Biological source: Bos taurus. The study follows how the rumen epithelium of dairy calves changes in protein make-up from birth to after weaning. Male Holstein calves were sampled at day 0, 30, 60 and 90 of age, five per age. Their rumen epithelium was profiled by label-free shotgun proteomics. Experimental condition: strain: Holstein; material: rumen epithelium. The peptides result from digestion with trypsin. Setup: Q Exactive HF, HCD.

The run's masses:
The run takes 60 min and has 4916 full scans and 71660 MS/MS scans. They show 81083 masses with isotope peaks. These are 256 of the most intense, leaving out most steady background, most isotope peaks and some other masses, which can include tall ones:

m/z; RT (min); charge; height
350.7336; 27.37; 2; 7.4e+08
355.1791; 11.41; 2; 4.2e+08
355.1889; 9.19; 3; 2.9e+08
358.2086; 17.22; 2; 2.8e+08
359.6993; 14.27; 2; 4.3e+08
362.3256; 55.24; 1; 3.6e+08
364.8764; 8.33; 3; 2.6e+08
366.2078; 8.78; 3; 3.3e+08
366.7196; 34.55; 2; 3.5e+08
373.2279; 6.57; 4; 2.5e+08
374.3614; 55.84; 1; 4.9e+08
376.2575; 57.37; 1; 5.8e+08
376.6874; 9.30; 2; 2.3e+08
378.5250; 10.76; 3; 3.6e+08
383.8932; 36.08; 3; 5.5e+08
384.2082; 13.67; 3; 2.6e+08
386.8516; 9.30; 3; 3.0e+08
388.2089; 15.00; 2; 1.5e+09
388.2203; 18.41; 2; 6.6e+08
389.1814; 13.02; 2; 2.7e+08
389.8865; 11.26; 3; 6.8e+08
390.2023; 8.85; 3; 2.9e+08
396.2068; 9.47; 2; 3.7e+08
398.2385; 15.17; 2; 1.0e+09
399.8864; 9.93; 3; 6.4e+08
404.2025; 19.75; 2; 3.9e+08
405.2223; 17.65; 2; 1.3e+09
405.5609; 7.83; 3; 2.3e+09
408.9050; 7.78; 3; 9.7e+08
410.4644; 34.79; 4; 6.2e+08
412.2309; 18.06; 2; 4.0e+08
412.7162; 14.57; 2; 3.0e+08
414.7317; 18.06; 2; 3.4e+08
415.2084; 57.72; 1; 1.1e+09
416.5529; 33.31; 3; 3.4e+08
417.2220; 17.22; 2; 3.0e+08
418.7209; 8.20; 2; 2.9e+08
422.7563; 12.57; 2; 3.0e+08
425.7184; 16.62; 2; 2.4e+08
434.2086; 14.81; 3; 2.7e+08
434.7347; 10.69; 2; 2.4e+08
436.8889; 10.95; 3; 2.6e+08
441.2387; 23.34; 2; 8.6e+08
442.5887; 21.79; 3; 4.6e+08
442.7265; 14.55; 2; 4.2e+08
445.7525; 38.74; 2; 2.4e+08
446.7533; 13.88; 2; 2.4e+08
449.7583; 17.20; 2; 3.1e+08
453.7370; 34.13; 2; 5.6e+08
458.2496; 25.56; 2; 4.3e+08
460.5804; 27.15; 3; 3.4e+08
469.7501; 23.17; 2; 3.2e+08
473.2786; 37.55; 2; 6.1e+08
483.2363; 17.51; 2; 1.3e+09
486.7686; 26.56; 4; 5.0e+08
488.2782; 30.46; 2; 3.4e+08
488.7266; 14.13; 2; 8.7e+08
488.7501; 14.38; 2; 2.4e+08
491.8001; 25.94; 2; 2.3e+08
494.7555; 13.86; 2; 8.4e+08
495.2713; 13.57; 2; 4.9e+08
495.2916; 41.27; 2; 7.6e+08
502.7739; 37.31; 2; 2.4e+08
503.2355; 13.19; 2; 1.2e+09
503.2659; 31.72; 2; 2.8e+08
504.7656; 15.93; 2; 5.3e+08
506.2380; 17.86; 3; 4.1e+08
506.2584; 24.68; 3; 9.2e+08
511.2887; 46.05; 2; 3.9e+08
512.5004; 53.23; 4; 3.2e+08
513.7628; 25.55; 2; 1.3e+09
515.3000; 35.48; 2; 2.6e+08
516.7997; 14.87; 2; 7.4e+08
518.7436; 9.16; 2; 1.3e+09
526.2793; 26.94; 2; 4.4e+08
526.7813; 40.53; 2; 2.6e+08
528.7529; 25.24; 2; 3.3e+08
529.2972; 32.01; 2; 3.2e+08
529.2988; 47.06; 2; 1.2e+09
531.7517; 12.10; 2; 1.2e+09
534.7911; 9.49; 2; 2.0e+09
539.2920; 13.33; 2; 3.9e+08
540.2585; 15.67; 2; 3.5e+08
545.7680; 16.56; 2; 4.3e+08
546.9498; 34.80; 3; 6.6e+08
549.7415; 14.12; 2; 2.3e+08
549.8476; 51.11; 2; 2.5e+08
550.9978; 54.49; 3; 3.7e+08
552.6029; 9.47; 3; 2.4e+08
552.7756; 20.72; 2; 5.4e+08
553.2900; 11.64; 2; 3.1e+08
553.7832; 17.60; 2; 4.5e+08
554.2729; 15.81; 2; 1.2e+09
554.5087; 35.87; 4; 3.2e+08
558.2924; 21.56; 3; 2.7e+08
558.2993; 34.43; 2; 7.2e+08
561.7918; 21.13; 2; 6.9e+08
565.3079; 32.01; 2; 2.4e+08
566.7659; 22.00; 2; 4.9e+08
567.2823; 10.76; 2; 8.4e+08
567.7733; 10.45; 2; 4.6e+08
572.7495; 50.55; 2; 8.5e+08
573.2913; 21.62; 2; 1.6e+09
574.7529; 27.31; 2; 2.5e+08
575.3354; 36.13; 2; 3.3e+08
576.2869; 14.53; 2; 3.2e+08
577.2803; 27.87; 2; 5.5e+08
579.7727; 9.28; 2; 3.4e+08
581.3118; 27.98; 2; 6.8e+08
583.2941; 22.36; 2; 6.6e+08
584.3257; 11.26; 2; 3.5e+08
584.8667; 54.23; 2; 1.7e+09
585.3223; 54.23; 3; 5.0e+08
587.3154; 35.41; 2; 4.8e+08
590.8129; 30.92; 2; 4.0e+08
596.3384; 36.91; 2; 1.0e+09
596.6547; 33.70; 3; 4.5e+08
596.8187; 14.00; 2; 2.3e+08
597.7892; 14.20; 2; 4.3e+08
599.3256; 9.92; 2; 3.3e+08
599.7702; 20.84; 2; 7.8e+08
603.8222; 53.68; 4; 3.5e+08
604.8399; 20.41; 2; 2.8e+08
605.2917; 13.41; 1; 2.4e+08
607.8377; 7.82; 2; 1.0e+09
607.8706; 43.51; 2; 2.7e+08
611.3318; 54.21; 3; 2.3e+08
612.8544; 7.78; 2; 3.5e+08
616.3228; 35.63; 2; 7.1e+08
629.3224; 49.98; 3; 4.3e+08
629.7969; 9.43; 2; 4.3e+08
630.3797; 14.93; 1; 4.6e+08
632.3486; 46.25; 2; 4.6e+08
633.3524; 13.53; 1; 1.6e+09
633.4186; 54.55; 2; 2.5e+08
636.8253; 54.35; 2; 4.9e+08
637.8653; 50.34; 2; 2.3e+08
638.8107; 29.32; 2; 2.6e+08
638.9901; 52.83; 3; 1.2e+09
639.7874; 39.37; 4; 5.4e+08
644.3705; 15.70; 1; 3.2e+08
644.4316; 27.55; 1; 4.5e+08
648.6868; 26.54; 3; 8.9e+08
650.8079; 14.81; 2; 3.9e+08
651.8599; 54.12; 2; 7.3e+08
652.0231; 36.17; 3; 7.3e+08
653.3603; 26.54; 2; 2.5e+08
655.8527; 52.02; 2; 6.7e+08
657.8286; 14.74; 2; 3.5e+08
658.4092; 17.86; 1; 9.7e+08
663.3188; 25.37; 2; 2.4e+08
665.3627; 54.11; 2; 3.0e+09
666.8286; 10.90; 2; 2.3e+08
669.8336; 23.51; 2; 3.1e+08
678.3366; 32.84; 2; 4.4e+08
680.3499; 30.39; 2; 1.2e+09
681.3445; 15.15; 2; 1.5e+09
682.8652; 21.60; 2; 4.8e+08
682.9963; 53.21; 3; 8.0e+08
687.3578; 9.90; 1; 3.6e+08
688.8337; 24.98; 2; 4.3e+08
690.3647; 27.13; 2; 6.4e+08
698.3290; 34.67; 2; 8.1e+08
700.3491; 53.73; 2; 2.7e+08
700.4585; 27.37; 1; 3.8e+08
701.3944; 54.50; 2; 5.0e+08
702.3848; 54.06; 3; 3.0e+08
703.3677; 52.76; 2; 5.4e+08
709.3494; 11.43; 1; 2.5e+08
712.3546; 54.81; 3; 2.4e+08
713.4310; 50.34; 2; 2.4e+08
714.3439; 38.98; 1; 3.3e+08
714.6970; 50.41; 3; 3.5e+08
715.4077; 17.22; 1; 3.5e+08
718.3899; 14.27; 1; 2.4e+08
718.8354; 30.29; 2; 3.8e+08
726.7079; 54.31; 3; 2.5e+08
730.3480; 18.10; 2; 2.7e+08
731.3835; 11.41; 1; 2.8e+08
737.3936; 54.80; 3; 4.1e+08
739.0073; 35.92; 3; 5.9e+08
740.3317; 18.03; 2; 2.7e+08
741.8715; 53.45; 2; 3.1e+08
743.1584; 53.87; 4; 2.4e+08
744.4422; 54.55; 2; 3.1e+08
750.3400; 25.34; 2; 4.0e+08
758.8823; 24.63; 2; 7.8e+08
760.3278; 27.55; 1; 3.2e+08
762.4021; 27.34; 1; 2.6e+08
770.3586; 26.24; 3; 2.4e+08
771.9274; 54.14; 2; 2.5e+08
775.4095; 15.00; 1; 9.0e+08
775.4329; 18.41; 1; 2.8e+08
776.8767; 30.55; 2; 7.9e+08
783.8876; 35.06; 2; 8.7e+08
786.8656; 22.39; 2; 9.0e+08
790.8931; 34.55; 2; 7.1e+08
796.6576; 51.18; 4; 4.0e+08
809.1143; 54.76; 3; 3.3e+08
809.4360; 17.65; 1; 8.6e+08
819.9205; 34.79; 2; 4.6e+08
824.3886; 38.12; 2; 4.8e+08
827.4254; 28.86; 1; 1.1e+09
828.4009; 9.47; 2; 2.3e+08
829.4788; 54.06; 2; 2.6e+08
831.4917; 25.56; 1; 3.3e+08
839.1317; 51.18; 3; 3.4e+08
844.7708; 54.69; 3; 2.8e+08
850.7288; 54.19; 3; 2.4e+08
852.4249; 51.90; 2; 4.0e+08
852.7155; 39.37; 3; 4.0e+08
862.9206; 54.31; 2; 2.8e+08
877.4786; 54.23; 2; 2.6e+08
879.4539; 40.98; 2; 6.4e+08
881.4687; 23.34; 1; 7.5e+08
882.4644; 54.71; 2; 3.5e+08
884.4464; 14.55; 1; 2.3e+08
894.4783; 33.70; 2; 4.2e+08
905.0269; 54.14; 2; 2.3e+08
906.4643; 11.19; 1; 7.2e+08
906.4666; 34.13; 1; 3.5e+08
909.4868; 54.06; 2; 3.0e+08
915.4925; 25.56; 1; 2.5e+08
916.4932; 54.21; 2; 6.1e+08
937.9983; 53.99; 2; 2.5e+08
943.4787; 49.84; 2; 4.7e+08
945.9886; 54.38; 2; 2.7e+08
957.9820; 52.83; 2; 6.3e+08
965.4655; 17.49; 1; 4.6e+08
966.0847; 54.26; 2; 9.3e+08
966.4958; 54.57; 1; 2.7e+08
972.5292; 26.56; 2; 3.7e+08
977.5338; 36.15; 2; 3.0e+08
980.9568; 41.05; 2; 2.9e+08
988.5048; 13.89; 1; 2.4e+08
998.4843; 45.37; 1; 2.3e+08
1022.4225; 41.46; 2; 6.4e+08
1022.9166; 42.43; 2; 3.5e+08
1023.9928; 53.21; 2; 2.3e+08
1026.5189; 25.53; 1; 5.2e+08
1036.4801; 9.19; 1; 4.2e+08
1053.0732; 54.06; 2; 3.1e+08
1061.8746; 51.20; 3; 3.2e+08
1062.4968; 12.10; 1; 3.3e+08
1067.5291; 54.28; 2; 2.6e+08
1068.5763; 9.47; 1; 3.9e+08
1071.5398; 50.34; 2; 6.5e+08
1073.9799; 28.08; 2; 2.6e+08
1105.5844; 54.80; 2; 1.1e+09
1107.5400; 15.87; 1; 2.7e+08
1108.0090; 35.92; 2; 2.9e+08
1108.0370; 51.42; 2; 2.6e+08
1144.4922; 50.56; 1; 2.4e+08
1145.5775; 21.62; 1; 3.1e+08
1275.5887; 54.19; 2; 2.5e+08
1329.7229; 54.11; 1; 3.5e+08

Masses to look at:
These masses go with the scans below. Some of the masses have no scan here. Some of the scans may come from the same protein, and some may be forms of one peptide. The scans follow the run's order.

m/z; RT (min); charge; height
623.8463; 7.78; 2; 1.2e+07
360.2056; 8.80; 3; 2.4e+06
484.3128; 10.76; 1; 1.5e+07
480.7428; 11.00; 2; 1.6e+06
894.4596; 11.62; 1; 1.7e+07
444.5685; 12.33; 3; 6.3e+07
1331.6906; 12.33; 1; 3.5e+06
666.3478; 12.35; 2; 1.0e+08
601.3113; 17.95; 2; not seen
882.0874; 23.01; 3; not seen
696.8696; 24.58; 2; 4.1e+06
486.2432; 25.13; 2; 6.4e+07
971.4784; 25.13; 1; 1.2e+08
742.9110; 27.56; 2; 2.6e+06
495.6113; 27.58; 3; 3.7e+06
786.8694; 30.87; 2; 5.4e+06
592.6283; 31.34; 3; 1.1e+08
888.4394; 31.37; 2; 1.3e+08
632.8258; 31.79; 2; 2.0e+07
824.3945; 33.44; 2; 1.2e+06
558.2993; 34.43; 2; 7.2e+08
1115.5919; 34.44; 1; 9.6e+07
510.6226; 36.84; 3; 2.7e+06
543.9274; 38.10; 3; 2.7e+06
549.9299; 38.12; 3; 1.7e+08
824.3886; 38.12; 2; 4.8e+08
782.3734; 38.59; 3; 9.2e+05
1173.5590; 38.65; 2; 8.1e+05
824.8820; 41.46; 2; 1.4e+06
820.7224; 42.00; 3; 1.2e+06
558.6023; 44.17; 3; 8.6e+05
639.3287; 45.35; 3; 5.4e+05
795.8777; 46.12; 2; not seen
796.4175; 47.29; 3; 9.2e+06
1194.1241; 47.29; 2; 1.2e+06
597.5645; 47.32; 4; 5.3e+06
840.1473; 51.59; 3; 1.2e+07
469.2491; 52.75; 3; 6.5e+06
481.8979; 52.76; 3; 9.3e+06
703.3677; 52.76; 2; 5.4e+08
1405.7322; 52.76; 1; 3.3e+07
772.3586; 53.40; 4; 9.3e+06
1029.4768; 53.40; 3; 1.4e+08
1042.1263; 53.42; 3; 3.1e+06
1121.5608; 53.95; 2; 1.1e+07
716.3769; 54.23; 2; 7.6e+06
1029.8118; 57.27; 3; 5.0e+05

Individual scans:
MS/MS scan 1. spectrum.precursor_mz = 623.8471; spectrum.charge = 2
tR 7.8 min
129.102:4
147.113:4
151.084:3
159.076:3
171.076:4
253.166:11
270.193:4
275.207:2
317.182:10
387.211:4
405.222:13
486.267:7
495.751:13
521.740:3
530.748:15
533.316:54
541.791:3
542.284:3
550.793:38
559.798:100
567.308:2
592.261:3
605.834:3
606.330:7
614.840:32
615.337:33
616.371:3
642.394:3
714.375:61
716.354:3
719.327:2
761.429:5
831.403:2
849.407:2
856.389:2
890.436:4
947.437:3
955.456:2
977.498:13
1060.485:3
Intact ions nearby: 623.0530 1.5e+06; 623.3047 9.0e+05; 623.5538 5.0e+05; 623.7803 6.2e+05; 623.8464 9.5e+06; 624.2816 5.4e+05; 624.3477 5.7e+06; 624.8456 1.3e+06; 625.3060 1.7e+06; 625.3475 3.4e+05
Fragment assignments: no assignments
Best candidate: unassigned

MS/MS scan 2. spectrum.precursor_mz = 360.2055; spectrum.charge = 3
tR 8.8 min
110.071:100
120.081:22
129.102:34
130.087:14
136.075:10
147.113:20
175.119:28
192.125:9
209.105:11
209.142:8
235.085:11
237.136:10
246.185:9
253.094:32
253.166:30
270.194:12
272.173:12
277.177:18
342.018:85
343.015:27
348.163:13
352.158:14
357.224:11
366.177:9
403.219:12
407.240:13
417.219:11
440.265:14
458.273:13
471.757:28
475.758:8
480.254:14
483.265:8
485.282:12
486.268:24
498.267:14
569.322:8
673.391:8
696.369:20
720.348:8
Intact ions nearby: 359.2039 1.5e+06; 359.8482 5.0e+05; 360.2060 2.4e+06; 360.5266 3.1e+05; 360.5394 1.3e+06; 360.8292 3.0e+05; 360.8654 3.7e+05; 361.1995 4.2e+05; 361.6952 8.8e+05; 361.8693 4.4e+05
Fragment assignments:
mz,ion
147.113,y1
246.185,y2
192.125,y3++
480.254,y4
483.265,y8++
270.194,b2
357.224,b3
486.268,b4
696.369,b6
417.219,b7++
129.102,y1-H2O
130.087,y1-NH3
253.166,b2-NH3
458.273,a4
110.071,imm. H
Best candidate: LRSEID[Dehydrated]HVK (confidence 60%); LRSELD[Dehydrated]HVK (confidence 15%); LRSE[Dehydrated]IDHVK (confidence 5%); another sequence or form (confidence 20%)

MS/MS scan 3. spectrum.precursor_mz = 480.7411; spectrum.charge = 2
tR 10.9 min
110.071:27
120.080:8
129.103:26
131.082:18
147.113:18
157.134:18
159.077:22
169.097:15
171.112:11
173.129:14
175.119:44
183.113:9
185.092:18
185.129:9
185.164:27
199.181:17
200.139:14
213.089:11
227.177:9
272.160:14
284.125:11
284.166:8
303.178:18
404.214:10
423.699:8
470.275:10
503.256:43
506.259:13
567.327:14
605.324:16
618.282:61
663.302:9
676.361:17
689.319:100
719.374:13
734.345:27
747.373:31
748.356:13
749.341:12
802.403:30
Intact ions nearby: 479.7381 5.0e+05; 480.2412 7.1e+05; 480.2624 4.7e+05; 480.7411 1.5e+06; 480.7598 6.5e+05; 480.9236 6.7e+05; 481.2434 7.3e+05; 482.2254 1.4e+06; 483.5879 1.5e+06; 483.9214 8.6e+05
Fragment assignments:
mz,ion
175.119,y1
303.178,y2
503.256,y4
618.282,y5
689.319,y6
802.403,y7
159.077,b2
272.160,b3
131.082,a2
157.134,int AI-CO
185.129,int AI
Best candidate: SAIADAEQR (confidence 99%)

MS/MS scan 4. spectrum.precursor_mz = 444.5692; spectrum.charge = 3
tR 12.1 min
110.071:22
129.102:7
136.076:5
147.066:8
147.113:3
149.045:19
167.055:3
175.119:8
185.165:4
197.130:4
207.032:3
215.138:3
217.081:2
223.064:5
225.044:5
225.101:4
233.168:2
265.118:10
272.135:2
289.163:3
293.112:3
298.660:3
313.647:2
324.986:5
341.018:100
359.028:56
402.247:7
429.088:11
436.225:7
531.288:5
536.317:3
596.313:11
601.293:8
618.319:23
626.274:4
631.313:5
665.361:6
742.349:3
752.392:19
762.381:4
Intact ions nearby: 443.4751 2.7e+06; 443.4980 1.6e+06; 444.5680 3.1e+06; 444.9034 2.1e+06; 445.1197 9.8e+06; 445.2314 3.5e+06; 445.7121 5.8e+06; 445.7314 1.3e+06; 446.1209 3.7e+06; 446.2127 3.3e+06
Fragment assignments:
mz,ion
175.119,y1
289.163,y2
402.247,y3
531.288,y4
618.319,y5
601.293,b5
272.135,y2-NH3
Best candidate: NTKQEISEINR (confidence 90%)

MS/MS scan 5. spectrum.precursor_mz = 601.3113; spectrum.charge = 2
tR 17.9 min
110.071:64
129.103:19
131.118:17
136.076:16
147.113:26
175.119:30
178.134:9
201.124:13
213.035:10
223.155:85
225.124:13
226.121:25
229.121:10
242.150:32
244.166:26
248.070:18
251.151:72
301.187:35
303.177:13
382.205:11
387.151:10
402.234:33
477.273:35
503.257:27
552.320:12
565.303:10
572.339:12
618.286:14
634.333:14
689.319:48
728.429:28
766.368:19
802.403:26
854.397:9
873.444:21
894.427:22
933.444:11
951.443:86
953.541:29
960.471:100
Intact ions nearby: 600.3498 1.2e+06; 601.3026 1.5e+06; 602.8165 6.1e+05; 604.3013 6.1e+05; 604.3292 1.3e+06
Relative to scan 3, the neutral mass is about 241.14 Da heavier. Recurring here: scan 3's y1, y2, y4, y5, y6 and y7.
Fragment assignments:
mz,ion
175.119,y1
303.177,y2
503.257,y4
618.286,y5
689.319,y6
802.403,y7
873.444,y8
960.471,y9
242.150,b2
225.124,b2-NH3
382.205,b4-H2O
301.187,a3
387.151,int ADAE
Best candidate: LQSAIADAEQR (confidence 99%)

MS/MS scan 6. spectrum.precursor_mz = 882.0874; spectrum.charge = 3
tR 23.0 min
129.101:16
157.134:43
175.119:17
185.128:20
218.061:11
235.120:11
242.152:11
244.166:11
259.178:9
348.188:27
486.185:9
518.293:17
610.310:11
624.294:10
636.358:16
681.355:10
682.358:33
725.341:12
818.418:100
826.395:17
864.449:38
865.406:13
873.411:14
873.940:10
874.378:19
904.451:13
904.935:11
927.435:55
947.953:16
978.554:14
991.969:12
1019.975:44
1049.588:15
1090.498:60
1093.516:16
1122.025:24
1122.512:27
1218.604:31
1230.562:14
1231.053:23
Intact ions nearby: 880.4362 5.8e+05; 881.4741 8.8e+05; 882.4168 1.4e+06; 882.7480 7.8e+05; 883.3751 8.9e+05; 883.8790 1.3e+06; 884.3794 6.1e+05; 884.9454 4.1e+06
Fragment assignments:
mz,ion
175.119,y1
624.294,y6
725.341,y7
826.395,y8
927.435,y9
1090.498,y10
1218.604,y11
904.451,y18++
947.953,y19++
1019.975,y21++
1093.516,y22++
1122.025,y23++
1230.562,y25++
185.128,b2
242.152,b3
157.134,a2
218.061,int GC[Carbamidomethyl]
1231.053,y25++ isotope
Best candidate: AIGC[Carbamidomethyl]GFGSSGGSSSTIKYTTTTSSSSR (confidence 90%)

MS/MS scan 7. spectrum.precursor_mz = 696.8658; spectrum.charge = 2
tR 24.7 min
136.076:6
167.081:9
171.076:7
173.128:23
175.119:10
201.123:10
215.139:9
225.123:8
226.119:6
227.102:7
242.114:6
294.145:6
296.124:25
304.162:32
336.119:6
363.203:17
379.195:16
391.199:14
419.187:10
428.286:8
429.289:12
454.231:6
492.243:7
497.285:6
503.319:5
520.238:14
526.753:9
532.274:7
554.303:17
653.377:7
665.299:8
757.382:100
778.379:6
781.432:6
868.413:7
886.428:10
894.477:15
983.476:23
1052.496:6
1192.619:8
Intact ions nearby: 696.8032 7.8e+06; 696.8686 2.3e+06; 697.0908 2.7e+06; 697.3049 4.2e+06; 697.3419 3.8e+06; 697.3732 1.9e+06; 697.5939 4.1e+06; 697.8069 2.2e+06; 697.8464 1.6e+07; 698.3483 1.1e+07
Fragment assignments: no assignments
Best candidate: unidentified

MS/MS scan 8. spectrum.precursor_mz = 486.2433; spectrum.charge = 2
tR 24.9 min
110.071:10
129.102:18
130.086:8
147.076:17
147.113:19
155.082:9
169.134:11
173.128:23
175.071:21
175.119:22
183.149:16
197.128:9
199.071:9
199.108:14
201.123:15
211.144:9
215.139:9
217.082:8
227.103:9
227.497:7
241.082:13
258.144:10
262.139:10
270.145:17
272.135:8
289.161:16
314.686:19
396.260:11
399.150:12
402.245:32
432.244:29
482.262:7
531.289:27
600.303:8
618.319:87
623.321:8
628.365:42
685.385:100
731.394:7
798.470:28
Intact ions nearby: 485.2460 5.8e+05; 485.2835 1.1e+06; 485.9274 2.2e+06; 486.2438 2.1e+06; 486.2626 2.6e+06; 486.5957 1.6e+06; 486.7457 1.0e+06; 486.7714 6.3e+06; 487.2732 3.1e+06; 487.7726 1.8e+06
Compared with scan 4, the neutral mass is about 360.21 Da lighter. Shared peaks include scan 4's y1, y2, y3, y4 and y5. Shifted by that mass: that scan's b5 to 241.082 (b2 here).
Fragment assignments:
mz,ion
175.119,y1
289.161,y2
402.245,y3
531.289,y4
618.319,y5
731.394,y6
241.082,b2
272.135,y2-NH3
600.303,y5-H2O
Best candidate: [Gln->pyro-Glu]-QEISEINR (confidence 99%)

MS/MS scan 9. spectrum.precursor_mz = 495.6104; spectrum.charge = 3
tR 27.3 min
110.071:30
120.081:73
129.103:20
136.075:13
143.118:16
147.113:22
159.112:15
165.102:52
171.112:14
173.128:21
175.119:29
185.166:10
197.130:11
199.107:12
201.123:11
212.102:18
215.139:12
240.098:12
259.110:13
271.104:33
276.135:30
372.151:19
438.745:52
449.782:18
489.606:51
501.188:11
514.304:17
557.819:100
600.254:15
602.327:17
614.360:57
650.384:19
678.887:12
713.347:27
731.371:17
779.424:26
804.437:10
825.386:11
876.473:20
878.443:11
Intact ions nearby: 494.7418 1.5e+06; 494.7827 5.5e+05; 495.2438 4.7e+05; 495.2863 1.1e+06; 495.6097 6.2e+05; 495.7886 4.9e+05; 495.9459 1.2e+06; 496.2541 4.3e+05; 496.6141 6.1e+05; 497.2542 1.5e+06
Fragment assignments:
mz,ion
175.119,y1
449.782,y7++
514.304,y8++
557.819,y9++
614.360,y10++
678.887,y11++
240.098,b2-H2O
489.606,p-H2O+++
Best candidate: QEISEINRVIQR (confidence 99%)

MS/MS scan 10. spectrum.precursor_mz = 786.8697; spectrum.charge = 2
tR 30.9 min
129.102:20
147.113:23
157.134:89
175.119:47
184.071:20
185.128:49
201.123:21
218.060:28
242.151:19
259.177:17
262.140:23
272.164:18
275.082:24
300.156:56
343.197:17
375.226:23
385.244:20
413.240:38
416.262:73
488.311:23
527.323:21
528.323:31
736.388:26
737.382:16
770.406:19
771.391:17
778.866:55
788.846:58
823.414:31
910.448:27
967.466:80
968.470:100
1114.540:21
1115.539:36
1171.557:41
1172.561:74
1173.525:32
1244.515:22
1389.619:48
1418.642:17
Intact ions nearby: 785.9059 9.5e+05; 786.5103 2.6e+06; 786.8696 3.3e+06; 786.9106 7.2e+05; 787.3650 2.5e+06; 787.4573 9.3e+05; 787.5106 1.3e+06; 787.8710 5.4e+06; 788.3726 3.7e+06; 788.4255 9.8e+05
Fragment assignments:
mz,ion
147.113,y1
736.388,y8
823.414,y9
910.448,y10
967.466,y11
1114.540,y12
1171.557,y13
185.128,b2
242.151,b3
129.102,y1-H2O
157.134,a2
275.082,int GC[Carbamidomethyl]G
Best candidate: AIGC[Carbamidomethyl]GFGSSGGSSSTIK (confidence 99%)

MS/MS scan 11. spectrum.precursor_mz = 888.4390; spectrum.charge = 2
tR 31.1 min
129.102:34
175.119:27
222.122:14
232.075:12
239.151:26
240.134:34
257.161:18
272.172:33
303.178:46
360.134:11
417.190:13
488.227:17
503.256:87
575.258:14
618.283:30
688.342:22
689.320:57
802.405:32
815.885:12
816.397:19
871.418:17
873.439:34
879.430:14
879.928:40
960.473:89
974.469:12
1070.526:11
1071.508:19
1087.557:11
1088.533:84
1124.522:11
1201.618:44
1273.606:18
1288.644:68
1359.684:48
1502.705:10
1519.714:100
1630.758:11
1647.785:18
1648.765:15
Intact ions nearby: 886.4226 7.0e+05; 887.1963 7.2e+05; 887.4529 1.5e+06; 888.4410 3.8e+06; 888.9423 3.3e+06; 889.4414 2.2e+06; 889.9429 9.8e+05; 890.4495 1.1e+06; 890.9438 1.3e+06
Compared with scan 5, the neutral mass is about 574.26 Da heavier. Shared peaks include that scan's y1, y2, y4, y5, y6, y7, y8 and y9. Moved by the same mass: scan 5's b2 to 816.397 (b7 here).
Fragment assignments:
mz,ion
175.119,y1
303.178,y2
503.256,y4
618.283,y5
689.320,y6
802.405,y7
873.439,y8
960.473,y9
1088.533,y10
1201.618,y11
1288.644,y12
1359.684,y13
1519.714,y14
1647.785,y15
257.161,b2
417.190,b3
488.227,b4
575.258,b5
688.342,b6
816.397,b7
974.469,b9
1087.557,b10
1273.606,b12
1071.508,y10-NH3
1502.705,y14-NH3
1630.758,y15-NH3
815.885,y15-NH3++
239.151,b2-H2O
240.134,b2-NH3
1070.526,b10-NH3
879.430,p-H2O++
879.928,p-NH3++
232.075,int C[Carbamidomethyl]A
360.134,int QC[Carbamidomethyl]A
Best candidate: KQC[Carbamidomethyl]ASLQSAIADAEQR (confidence 99%)

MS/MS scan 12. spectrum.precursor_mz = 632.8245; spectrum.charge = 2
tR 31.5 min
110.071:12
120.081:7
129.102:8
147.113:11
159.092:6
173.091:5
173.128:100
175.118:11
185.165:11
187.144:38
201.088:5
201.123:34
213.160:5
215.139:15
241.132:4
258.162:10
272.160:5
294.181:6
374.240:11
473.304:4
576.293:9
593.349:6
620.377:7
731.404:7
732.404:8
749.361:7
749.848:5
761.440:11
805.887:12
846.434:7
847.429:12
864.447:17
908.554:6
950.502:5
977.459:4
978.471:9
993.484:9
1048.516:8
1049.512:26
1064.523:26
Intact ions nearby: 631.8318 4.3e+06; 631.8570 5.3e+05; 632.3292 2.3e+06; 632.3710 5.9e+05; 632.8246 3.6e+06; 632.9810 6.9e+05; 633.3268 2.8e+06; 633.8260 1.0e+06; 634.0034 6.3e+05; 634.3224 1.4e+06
Fragment assignments:
mz,ion
147.113,y1
374.240,y3
473.304,y4
620.377,y5
864.447,y7
993.484,y8
1064.523,y9
201.123,b2
272.160,b3
129.102,y1-H2O
731.404,y6-H2O
846.434,y7-H2O
173.128,a2
173.091,int AE-CO
201.088,int AE
120.081,imm. F
Best candidate: TVAEN[Deamidated]EFVNLK (confidence 98%)

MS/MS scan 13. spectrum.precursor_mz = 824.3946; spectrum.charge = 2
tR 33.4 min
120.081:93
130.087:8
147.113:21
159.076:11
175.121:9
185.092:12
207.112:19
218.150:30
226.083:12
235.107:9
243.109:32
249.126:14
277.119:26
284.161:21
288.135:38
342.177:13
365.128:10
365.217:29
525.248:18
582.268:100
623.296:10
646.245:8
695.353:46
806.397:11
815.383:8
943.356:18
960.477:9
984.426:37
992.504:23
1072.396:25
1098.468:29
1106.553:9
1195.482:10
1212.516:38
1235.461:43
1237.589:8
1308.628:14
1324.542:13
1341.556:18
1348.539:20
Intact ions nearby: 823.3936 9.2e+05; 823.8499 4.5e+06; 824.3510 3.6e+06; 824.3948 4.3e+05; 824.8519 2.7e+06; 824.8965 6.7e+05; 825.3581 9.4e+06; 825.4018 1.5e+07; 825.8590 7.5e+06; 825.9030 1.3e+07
Fragment assignments:
mz,ion
175.121,y1
960.477,y9
815.383,p-H2O++
Best candidate: QC[Carbamidomethyl]ASLQSAIADAEQR (confidence 60%); KLPNDSGDLEMTEAK (confidence 10%); another sequence or form (confidence 30%)
Likely co-fragmented peptide: ASFENNC[Carbamidomethyl]EIGC[Carbamidomethyl]FAK, charge 2, m/z 823.85; its peaks: y1 147.113, b2 159.076, y2 218.150, y3 365.217, y4 525.248, y5 582.268, y6 695.353, y8 984.426, y9 1098.468, y10 1212.516, y11 1341.556

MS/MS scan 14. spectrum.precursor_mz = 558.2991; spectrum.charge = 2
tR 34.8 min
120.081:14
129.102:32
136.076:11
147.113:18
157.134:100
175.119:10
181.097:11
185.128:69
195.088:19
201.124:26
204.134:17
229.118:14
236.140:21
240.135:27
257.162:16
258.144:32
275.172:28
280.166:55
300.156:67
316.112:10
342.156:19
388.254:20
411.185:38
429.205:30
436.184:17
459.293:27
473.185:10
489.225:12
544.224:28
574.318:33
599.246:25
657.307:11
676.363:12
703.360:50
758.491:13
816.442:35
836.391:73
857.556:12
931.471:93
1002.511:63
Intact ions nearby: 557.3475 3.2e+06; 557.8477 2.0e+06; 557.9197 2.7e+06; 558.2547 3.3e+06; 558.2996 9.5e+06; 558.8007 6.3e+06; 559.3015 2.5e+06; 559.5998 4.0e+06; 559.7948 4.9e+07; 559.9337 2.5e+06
Fragment assignments:
mz,ion
147.113,y1
275.172,y2
388.254,y3
459.293,y4
574.318,y5
703.360,y6
816.442,y7
931.471,y8
1002.511,y9
185.128,b2
300.156,b3
657.307,b6
129.102,y1-H2O
257.162,y2-H2O
258.144,y2-NH3
157.134,a2
201.124,int DL-CO
229.118,int DL
316.112,int EDA
473.185,int DLED
Best candidate: LADLEDALQK (confidence 99%)

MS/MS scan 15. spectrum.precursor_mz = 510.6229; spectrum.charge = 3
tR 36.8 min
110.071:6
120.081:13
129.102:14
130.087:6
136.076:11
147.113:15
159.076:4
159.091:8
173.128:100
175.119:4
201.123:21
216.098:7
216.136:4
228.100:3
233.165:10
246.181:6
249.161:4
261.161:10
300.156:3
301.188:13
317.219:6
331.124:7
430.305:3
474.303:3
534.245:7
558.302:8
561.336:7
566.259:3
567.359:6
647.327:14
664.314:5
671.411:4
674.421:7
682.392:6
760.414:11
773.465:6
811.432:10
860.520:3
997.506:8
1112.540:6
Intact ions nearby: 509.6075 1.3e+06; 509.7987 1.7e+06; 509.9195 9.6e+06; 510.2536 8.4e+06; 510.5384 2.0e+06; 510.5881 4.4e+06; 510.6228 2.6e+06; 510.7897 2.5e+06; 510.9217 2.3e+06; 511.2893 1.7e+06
Fragment assignments:
mz,ion
147.113,y1
474.303,y4
773.465,y7
216.136,b2
129.102,y1-H2O
130.087,y1-NH3
201.123,y2-NH3
Best candidate: SKLADLEDALQKAK (confidence 90%)

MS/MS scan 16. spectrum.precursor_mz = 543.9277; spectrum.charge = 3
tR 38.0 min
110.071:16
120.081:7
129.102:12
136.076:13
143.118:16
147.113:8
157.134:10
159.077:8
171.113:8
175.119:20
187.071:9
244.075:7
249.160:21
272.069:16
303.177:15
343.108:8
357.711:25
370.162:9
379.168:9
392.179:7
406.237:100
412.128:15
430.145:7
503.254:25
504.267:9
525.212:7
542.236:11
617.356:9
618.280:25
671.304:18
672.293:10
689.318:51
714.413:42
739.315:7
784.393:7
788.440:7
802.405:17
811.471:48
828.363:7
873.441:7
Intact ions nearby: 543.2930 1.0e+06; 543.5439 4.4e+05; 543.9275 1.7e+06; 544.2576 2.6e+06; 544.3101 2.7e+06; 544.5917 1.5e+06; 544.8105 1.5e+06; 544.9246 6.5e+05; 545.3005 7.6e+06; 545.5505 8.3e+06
Compared with scan 11, this peptide measures about 146.10 Da lighter. Shared peaks include scan 11's y1, y2, y4, y5, y6, y7 and y8. Shifted by that mass: scan 11's b6 to 542.236 (b5 here), b9 to 828.363 (b8 here).
Fragment assignments:
mz,ion
175.119,y1
303.177,y2
503.254,y4
618.280,y5
689.318,y6
802.405,y7
873.441,y8
542.236,b5
828.363,b8
671.304,y6-H2O
672.293,y6-NH3
784.393,y7-H2O
272.069,b2-NH3
343.108,b3-NH3
412.128,b4-NH3
525.212,b5-NH3
739.315,b7-H2O
Best candidate: QC[Carbamidomethyl]AS[Dehydrated]LQSAIADAEQR (confidence 85%); another sequence or form (confidence 15%)

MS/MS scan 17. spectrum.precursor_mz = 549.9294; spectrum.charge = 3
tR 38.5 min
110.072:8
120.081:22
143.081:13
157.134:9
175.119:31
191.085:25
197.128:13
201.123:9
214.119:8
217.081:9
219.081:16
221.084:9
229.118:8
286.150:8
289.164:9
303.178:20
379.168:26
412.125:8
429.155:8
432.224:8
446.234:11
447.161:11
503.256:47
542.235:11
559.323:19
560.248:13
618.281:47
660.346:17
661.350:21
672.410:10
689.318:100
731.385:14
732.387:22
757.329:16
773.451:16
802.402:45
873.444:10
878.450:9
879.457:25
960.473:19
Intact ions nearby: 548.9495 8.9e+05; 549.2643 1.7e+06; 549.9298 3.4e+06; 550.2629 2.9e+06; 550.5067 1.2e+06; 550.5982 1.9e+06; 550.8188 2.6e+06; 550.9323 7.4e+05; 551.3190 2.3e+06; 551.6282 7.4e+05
Against scan 16, the neutral mass is about 18.01 Da heavier. The peaks in common include scan 16's y1, y2, y4, y5, y6, y7 and y8. Shifted by that mass: scan 16's b5 to 560.248.
Fragment assignments:
mz,ion
175.119,y1
303.178,y2
432.224,y3
503.256,y4
618.281,y5
689.318,y6
802.402,y7
873.444,y8
960.473,y9
447.161,b4
560.248,b5
286.150,y2-NH3
429.155,b4-H2O
542.235,b5-H2O
757.329,b7-H2O
201.123,int SL
Best candidate: QC[Carbamidomethyl]ASLQSAIADAEQR (confidence 99%)

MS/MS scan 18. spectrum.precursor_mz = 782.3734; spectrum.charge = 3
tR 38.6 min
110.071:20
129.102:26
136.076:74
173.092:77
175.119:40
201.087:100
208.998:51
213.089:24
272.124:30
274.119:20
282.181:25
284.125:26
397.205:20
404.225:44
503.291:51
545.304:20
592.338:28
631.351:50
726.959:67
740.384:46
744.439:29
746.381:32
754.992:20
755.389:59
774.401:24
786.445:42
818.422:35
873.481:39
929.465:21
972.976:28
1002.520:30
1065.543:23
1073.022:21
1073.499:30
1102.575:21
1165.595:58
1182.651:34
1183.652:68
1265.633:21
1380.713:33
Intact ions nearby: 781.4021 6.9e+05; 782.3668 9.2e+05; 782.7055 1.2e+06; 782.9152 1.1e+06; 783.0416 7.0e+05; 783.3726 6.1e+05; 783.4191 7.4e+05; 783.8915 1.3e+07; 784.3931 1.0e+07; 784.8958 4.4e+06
Fragment assignments:
mz,ion
175.119,y1
404.225,y4
503.291,y5
631.351,y6
744.439,y7
873.481,y8
1002.520,y9
1165.595,y10
1380.713,y12
929.465,y15++
972.976,y16++
1073.022,y18++
201.087,b2
272.124,b3
746.381,y13-NH3++
173.092,a2
274.119,int SW
136.076,imm. Y
Best candidate: AEAESWYQSKYEELQVTAGR (confidence 99%)

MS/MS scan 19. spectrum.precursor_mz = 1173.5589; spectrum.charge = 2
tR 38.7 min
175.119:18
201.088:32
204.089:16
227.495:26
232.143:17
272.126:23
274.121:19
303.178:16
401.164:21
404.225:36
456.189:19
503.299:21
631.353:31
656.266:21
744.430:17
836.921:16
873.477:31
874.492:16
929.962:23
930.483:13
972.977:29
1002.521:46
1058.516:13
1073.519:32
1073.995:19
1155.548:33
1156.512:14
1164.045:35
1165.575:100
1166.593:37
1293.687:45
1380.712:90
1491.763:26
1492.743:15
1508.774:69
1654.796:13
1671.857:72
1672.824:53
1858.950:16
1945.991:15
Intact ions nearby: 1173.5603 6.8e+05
Fragment assignments:
mz,ion
175.119,y1
232.143,y2
303.178,y3
404.225,y4
503.299,y5
631.353,y6
744.430,y7
873.477,y8
1002.521,y9
1165.575,y10
1293.687,y11
1380.712,y12
1508.774,y13
1671.857,y14
972.977,y16++
201.088,b2
272.126,b3
401.164,b4
1491.763,y13-NH3
1654.796,y14-NH3
656.266,b6-H2O
1164.045,p-H2O++
274.121,int SW
Best candidate: AEAESWYQSKYEELQVTAGR at M+1 (confidence 99%)

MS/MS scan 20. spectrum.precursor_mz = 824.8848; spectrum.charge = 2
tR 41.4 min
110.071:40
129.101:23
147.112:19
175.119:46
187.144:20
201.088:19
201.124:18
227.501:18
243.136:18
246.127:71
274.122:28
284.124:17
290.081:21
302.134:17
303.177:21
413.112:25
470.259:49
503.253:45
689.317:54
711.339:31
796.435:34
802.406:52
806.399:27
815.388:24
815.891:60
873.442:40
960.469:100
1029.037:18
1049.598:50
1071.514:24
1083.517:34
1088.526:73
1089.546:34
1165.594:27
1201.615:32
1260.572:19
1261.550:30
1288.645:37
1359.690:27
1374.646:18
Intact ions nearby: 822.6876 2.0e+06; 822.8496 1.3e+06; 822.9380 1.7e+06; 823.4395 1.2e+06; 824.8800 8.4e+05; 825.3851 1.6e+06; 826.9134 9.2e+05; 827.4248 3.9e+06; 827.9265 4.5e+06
Relative to scan 17, the neutral mass is about 0.99 Da heavier. Recurring here: that scan's y1, y2, y4, y6, y7, y8 and y9.
Fragment assignments:
mz,ion
175.119,y1
303.177,y2
503.253,y4
689.317,y6
802.406,y7
873.442,y8
960.469,y9
1088.526,y10
1201.615,y11
1288.645,y12
1359.690,y13
290.081,b2
1071.514,y10-NH3
201.088,int AE
201.124,int SL
Best candidate: Q[Deamidated]C[Carbamidomethyl]ASLQSAIADAEQR (confidence 95%)

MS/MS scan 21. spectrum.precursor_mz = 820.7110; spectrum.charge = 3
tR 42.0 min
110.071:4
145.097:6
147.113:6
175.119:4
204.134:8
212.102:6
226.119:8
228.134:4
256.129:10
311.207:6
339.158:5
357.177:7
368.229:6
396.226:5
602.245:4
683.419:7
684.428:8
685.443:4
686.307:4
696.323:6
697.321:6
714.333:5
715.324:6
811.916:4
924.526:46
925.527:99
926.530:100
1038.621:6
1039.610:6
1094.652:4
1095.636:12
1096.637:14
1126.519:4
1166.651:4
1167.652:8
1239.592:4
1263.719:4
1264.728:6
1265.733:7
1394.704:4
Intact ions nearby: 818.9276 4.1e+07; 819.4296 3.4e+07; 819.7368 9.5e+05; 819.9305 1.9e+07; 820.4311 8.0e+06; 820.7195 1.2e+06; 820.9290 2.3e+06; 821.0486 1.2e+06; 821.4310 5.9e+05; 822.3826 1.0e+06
Fragment assignments:
mz,ion
147.113,y1
204.134,y2
1126.519,y9
1239.592,y10
256.129,b2
357.177,b3
228.134,a2
110.071,imm. H
Best candidate: [Delta:H(2)C(2)]-TQTVC[Carbamidomethyl]NFTDGALVQHQEWDGK (confidence 40%); another sequence or form (confidence 60%)

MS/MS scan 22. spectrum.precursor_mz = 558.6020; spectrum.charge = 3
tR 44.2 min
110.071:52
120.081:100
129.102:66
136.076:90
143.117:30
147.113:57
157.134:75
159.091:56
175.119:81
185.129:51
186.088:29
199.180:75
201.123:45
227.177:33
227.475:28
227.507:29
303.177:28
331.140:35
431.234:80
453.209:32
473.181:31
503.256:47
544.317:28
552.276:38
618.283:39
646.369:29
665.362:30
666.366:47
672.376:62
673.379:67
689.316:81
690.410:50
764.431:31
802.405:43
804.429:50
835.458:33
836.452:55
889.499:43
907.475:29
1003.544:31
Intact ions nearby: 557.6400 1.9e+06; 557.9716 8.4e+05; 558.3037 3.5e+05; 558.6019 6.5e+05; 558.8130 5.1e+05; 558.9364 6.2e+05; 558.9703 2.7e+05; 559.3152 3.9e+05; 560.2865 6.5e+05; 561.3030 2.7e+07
Relative to scan 17, this peptide measures about 26.02 Da heavier. Shared peaks include scan 17's y1, y2, y4, y5, y6 and y7. Shifted by that mass: scan 17's b4 to 473.181.
Fragment assignments:
mz,ion
175.119,y1
303.177,y2
503.256,y4
618.283,y5
689.316,y6
802.405,y7
473.181,b4
Best candidate: [Delta:H(2)C(2)]-QC[Carbamidomethyl]ASLQSAIADAEQR (confidence 85%); another sequence or form (confidence 15%)

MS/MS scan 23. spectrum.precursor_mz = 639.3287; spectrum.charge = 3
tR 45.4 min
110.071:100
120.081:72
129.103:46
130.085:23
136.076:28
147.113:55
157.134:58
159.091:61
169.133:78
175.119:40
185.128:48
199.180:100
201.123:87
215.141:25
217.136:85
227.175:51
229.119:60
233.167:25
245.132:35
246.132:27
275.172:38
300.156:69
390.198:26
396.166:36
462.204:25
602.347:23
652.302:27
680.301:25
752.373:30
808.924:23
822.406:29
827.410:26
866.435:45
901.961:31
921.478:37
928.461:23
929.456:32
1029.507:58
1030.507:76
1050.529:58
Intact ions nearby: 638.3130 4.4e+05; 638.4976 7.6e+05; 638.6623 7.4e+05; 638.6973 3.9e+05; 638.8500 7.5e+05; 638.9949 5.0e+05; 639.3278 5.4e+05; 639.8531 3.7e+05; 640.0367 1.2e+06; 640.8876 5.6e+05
Fragment assignments:
mz,ion
175.119,y1
752.373,y13++
808.924,y14++
866.435,y15++
901.961,y16++
185.128,b2
300.156,b3
827.410,b15-NH3++
157.134,a2
Best candidate: LADLEDALQKAKQDMAR (confidence 90%)

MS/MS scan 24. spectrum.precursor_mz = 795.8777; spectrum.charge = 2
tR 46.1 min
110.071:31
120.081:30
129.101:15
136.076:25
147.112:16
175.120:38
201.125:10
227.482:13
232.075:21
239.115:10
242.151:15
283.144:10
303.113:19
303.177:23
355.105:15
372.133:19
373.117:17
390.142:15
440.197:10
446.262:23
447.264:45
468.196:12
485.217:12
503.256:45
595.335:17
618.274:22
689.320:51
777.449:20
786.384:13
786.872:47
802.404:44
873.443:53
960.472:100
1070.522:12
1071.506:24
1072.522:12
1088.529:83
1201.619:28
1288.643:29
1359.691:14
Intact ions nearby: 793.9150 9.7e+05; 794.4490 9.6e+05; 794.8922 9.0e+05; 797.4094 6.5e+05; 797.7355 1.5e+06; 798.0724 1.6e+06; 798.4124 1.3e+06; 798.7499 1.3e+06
Compared with scan 17, the neutral mass is about 57.03 Da lighter. Recurring here: scan 17's y1, y2, y4, y5, y6, y7, y8 and y9. Shifted by that mass: that scan's b4 to 390.142.
Fragment assignments:
mz,ion
175.120,y1
303.177,y2
503.256,y4
618.274,y5
689.320,y6
802.404,y7
873.443,y8
960.472,y9
1088.529,y10
1201.619,y11
1288.643,y12
1359.691,y13
232.075,b2
303.113,b3
390.142,b4
1070.522,y10-H2O
1071.506,y10-NH3
372.133,b4-H2O
373.117,b4-NH3
485.217,b5-H2O
786.872,p-H2O++
201.125,int SL
242.151,int LQ
Best candidate: QCASLQSAIADAEQR (confidence 99%)

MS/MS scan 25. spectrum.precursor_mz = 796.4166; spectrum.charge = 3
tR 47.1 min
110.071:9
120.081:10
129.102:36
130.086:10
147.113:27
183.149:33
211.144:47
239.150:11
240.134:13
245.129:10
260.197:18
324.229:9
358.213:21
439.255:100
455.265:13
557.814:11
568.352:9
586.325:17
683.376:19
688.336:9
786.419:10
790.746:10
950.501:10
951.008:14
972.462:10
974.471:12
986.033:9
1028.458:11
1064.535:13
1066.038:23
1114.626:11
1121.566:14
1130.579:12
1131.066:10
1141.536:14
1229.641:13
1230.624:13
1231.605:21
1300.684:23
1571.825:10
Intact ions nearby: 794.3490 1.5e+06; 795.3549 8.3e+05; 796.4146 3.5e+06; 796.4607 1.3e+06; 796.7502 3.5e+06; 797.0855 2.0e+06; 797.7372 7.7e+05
Relative to scan 11, the neutral mass is about 611.36 Da heavier. Recurring here: scan 11's b6 and b9. Shifted by that mass: scan 11's y4 to 1114.626 (y10 here), y5 to 1229.641 (y11 here), y6 to 1300.684 (y12 here), y9 to 1571.825 (y15 here).
Fragment assignments:
mz,ion
147.113,y1
260.197,y2
1114.626,y10
557.814,y10++
1229.641,y11
1300.684,y12
1571.825,y15
786.419,y15++
950.501,y18++
986.033,y19++
1066.038,y20++
688.336,b6
974.471,b9
972.462,b18++
1064.535,b20++
129.102,y1-H2O
130.086,y1-NH3
1121.566,y21-NH3++
239.150,b2-H2O
240.134,b2-NH3
120.081,b2-H2O++
790.746,p-NH3+++
951.008,y18++ isotope
Best candidate: KQC[Carbamidomethyl]ASLQSAIADAEQRGELALK (confidence 99%)

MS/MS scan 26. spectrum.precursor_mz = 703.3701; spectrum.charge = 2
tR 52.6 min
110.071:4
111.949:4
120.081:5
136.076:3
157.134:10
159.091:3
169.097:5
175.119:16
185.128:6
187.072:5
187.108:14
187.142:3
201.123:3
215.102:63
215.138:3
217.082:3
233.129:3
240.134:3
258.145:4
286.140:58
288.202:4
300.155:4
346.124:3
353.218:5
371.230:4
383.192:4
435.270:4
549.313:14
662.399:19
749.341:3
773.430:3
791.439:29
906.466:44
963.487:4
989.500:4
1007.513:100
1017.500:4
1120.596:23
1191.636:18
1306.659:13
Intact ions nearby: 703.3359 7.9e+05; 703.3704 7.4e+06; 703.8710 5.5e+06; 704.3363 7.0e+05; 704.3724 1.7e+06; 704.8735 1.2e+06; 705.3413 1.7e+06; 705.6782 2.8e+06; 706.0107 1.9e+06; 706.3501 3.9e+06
Fragment assignments:
mz,ion
175.119,y1
288.202,y2
435.270,y3
549.313,y4
662.399,y5
791.439,y6
906.466,y7
1007.513,y8
1120.596,y9
1191.636,y10
1306.659,y11
215.102,b2
286.140,b3
773.430,y6-H2O
989.500,y8-H2O
187.108,a2
258.145,a3
157.134,int AL-CO
185.128,int AL
187.072,int DA
187.142,int LT-CO
215.138,int LT
217.082,int TD
300.155,int DAL
346.124,int TDE
120.081,imm. F
Best candidate: VDALTDEINFLR (confidence 99%)

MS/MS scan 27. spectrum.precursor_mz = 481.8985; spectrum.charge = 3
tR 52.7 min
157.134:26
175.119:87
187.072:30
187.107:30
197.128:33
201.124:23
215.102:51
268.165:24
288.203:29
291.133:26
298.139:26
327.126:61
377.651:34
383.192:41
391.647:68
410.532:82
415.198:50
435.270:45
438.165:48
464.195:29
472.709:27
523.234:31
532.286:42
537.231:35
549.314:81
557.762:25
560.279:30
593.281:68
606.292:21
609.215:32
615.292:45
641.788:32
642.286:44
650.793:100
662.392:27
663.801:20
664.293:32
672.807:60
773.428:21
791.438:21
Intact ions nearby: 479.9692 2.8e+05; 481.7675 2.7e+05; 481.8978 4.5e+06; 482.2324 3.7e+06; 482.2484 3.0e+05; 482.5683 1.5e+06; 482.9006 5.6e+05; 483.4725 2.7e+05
Relative to scan 26, this peptide measures about 37.95 Da heavier. Recurring here: that scan's b2, y1, y2, y3, y4, y5 and y6.
Fragment assignments:
mz,ion
175.119,y1
288.203,y2
435.270,y3
549.314,y4
662.392,y5
791.438,y6
472.709,y7++
523.234,y8++
615.292,y10++
410.532,y10+++
672.807,y11++
215.102,b2
532.286,y4-NH3
773.428,y6-H2O
464.195,y7-NH3++
606.292,y10-H2O++
663.801,y11-H2O++
664.293,y11-NH3++
187.107,a2
187.072,int DA
Best candidate: VDALTDEINFLR + a calcium ion in place of two protons (+37.947 Da) (site open) (confidence 90%)

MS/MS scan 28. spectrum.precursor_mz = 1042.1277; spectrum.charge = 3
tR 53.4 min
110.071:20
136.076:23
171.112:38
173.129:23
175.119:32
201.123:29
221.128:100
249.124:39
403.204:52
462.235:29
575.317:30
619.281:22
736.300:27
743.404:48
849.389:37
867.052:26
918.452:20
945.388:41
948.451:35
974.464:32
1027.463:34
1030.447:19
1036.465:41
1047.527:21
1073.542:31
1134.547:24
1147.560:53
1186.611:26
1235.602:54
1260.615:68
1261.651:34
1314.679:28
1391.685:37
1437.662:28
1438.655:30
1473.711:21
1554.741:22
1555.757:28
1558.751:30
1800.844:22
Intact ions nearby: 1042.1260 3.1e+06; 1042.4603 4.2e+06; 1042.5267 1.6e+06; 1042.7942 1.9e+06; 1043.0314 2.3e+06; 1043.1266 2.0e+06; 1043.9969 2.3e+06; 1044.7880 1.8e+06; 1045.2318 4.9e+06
Fragment assignments:
mz,ion
175.119,y1
403.204,y3
736.300,y6
849.389,y7
948.451,y8
1047.527,y9
1134.547,y10
1235.602,y11
249.124,b2
945.388,b16++
221.128,a2
173.129,int IS-CO
201.123,int IS
110.071,imm. H
136.076,imm. Y
Best candidate: TFYDAELAQMQTHISDTSVVLSMDNNR + a calcium ion in place of two protons (+37.947 Da) (site open) (confidence 40%); another sequence or form (confidence 60%)

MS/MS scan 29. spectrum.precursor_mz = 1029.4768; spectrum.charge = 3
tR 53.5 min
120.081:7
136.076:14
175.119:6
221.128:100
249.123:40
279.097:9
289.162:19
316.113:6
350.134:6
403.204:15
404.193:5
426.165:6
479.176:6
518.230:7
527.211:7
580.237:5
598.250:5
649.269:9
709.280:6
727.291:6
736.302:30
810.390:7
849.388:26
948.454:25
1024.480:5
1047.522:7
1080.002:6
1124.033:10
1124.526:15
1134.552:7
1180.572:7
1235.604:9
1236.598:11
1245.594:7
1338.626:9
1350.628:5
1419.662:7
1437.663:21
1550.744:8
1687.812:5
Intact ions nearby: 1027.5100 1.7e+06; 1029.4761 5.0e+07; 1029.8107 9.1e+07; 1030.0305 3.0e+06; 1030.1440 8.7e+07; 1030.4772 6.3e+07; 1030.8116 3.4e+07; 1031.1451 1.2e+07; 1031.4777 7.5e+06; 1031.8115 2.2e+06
Fragment assignments:
mz,ion
175.119,y1
289.162,y2
403.204,y3
518.230,y4
649.269,y5
736.302,y6
849.388,y7
948.454,y8
1047.522,y9
1134.552,y10
1235.604,y11
1350.628,y12
1437.663,y13
1550.744,y14
1687.812,y15
1024.480,y18++
1124.033,y20++
1180.572,y21++
1419.662,y25++
249.123,b2
527.211,b4
598.250,b5
727.291,b6
1080.002,y19-NH3++
580.237,b5-H2O
709.280,b6-H2O
221.128,a2
279.097,int YD
316.113,int DAE
350.134,int YDA
426.165,int FYD
479.176,int YDAE
120.081,imm. F
136.076,imm. Y
1124.526,y20++ isotope
1236.598,y11 isotope
Best candidate: TFYDAELAQMQTHISDTSVVLSMDNNR (confidence 99%)

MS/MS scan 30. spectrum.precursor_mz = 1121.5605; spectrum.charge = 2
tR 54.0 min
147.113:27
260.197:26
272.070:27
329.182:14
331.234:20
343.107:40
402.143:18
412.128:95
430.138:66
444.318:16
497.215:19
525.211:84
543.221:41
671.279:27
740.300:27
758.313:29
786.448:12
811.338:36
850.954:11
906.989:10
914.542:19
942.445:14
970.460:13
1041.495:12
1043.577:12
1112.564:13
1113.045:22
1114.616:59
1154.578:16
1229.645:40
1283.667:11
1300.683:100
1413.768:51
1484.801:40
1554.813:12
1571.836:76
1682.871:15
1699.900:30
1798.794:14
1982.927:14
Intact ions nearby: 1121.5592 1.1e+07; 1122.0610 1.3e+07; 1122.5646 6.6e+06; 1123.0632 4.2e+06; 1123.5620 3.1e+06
Against scan 25, this peptide measures about 145.12 Da lighter. Shared peaks include that scan's y1, y2, y10, y11, y12 and y15. Moved by the same mass: that scan's b6 to 543.221 (b5 here).
Fragment assignments:
mz,ion
147.113,y1
260.197,y2
331.234,y3
444.318,y4
914.542,y8
1043.577,y9
1114.616,y10
1229.645,y11
1300.683,y12
1413.768,y13
1484.801,y14
1571.836,y15
1699.900,y16
906.989,y17++
272.070,b2
343.107,b3
430.138,b4
543.221,b5
671.279,b6
758.313,b7
942.445,b9
1798.794,b17
1982.927,b19
1283.667,y12-NH3
1554.813,y15-NH3
1682.871,y16-NH3
412.128,b4-H2O
525.211,b5-H2O
740.300,b7-H2O
811.338,b8-H2O
402.143,a4
1112.564,p-H2O++
1113.045,p-NH3++
329.182,int SLQ
Best candidate: [Gln->pyro-Glu]-QC[Carbamidomethyl]ASLQSAIADAEQRGELALK (confidence 99%)

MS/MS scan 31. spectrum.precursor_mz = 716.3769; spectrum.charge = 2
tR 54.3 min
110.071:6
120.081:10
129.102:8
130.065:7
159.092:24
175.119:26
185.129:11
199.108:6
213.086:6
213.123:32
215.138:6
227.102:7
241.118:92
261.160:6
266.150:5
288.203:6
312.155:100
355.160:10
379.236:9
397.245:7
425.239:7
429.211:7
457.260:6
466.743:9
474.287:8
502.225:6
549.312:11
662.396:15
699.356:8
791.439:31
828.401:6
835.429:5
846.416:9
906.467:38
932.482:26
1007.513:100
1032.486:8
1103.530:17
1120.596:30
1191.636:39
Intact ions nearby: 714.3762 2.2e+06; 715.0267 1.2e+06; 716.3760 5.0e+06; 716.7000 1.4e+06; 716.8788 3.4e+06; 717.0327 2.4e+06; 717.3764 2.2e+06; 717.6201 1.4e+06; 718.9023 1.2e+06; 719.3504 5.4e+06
Compared with scan 26, the neutral mass is about 26.01 Da heavier. Shared peaks include that scan's y2, y4, y5, y6, y7, y8, y9 and y10. Shifted by that mass: that scan's b2 to 241.118, b3 to 312.155.
Fragment assignments:
mz,ion
175.119,y1
288.203,y2
549.312,y4
662.396,y5
791.439,y6
906.467,y7
1007.513,y8
1120.596,y9
1191.636,y10
241.118,b2
312.155,b3
425.239,b4
213.123,a2
397.245,a4
185.129,int AL
215.138,int LT
261.160,int FL
120.081,imm. F
Best candidate: [Delta:H(2)C(2)]-VDALTDEINFLR (confidence 85%); another sequence or form (confidence 15%)

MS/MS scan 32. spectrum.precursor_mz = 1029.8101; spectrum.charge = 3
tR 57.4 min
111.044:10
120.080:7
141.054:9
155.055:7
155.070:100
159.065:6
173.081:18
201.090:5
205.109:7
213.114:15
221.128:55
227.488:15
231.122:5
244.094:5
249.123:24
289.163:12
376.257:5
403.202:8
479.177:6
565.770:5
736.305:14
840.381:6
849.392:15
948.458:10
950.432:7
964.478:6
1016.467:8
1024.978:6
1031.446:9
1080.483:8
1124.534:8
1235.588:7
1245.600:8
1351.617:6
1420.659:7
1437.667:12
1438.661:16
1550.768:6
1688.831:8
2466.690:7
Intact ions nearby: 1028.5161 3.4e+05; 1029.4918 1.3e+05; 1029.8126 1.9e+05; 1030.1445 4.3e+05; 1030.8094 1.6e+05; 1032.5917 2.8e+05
Relative to scan 29, this peptide measures about 1.00 Da heavier. Shared peaks include scan 29's y2, y3, y6, y7, y8, y11, y13 and y14. Moved by the same mass, divided by the ion's charge: scan 29's y18++ to 1024.978, y20++ to 1124.534.
Fragment assignments:
mz,ion
289.163,y2
403.202,y3
736.305,y6
849.392,y7
948.458,y8
1235.588,y11
1437.667,y13
1550.768,y14
1024.978,y18++
1124.534,y20++
1245.600,y22++
249.123,b2
840.381,b7
1420.659,y13-NH3
1016.467,y18-NH3++
1080.483,y19-NH3++
221.128,a2
201.090,int AE
479.177,int YDAE
120.080,imm. F
1438.661,y13 isotope
Best candidate: TFYDAELAQMQ[Deamidated]THISDTSVVLSMDNNR (confidence 65%); another sequence or form (confidence 35%)

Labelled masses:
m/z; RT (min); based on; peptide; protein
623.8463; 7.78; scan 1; not assigned; -
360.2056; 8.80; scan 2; LRSEID[Dehydrated]HVK (site uncertain); KRT6A
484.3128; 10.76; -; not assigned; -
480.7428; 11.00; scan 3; SAIADAEQR; KRT6A
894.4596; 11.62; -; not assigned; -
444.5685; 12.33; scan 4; NTKQEISEINR; KRT6A
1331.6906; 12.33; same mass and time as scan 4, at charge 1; NTKQEISEINR; KRT6A
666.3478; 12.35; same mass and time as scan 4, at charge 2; NTKQEISEINR; KRT6A
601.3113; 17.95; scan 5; LQSAIADAEQR; KRT6A
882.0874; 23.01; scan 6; AIGC[Carbamidomethyl]GFGSSGGSSSTIKYTTTTSSSSR; KRT6A
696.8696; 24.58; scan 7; not assigned; -
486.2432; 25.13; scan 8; [Gln->pyro-Glu]-QEISEINR; KRT6A
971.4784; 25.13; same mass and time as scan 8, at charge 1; [Gln->pyro-Glu]-QEISEINR; KRT6A
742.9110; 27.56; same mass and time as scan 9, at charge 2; QEISEINRVIQR; KRT6A
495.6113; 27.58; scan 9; QEISEINRVIQR; KRT6A
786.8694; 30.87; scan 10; AIGC[Carbamidomethyl]GFGSSGGSSSTIK; KRT6A
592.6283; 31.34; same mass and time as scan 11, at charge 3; KQC[Carbamidomethyl]ASLQSAIADAEQR; KRT6A
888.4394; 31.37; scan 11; KQC[Carbamidomethyl]ASLQSAIADAEQR; KRT6A
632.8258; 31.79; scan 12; TVAEN[Deamidated]EFVNLK; KRT6A
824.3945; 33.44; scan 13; QC[Carbamidomethyl]ASLQSAIADAEQR (uncertain); KRT6A, if the peptide is right
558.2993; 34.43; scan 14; LADLEDALQK; KRT6A
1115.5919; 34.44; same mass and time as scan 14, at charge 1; LADLEDALQK; KRT6A
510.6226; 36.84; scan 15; SKLADLEDALQKAK; KRT6A
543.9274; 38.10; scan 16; QC[Carbamidomethyl]AS[Dehydrated]LQSAIADAEQR; KRT6A
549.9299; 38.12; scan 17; QC[Carbamidomethyl]ASLQSAIADAEQR; KRT6A
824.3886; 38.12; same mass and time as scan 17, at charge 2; QC[Carbamidomethyl]ASLQSAIADAEQR; KRT6A
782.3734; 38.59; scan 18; AEAESWYQSKYEELQVTAGR; KRT6A
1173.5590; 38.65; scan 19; AEAESWYQSKYEELQVTAGR at M+1; KRT6A
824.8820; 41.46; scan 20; Q[Deamidated]C[Carbamidomethyl]ASLQSAIADAEQR; KRT6A
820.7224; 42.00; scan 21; [Delta:H(2)C(2)]-TQTVC[Carbamidomethyl]NFTDGALVQHQEWDGK (only a guess); FABP5, if the peptide is right
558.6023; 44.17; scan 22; [Delta:H(2)C(2)]-QC[Carbamidomethyl]ASLQSAIADAEQR; KRT6A
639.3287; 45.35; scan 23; LADLEDALQKAKQDMAR; KRT6A
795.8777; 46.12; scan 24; QCASLQSAIADAEQR; KRT6A
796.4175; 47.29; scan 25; KQC[Carbamidomethyl]ASLQSAIADAEQRGELALK; KRT6A
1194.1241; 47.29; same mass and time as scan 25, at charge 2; KQC[Carbamidomethyl]ASLQSAIADAEQRGELALK; KRT6A
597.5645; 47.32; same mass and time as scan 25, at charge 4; KQC[Carbamidomethyl]ASLQSAIADAEQRGELALK; KRT6A
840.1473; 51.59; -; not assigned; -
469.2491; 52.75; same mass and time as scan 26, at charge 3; VDALTDEINFLR; KRT6A
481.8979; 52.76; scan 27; VDALTDEINFLR with a calcium ion in place of two protons (+37.947 Da); the site is not settled; KRT6A
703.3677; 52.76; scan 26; VDALTDEINFLR; KRT6A
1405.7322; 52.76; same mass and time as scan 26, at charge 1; VDALTDEINFLR; KRT6A
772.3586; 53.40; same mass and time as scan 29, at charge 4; TFYDAELAQMQTHISDTSVVLSMDNNR; KRT6A
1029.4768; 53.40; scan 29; TFYDAELAQMQTHISDTSVVLSMDNNR; KRT6A
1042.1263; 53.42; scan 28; TFYDAELAQMQTHISDTSVVLSMDNNR + a calcium ion in place of two protons (+37.947 Da) (site open) (only a guess); KRT6A, if the peptide is right
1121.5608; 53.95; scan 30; [Gln->pyro-Glu]-QC[Carbamidomethyl]ASLQSAIADAEQRGELALK; KRT6A
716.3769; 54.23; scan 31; [Delta:H(2)C(2)]-VDALTDEINFLR; KRT6A
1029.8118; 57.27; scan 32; TFYDAELAQMQ[Deamidated]THISDTSVVLSMDNNR (uncertain); KRT6A, if the peptide is right

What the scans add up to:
- Scans 2, 3, 4, 5, 6, 8, 9, 10, 11, 12, 14, 15, 16, 17, 18, 19, 20, 22, 23, 24, 25, 26, 27, 29, 30 and 31: 19 peptides of KRT6A protein (KRT6A, A4FV94). These scans cover residues 261-271, 288-326, 350-369, 376-421, 425-443 and 540-566 of its 571 residues. Scans 13, 28 and 32 may belong here too.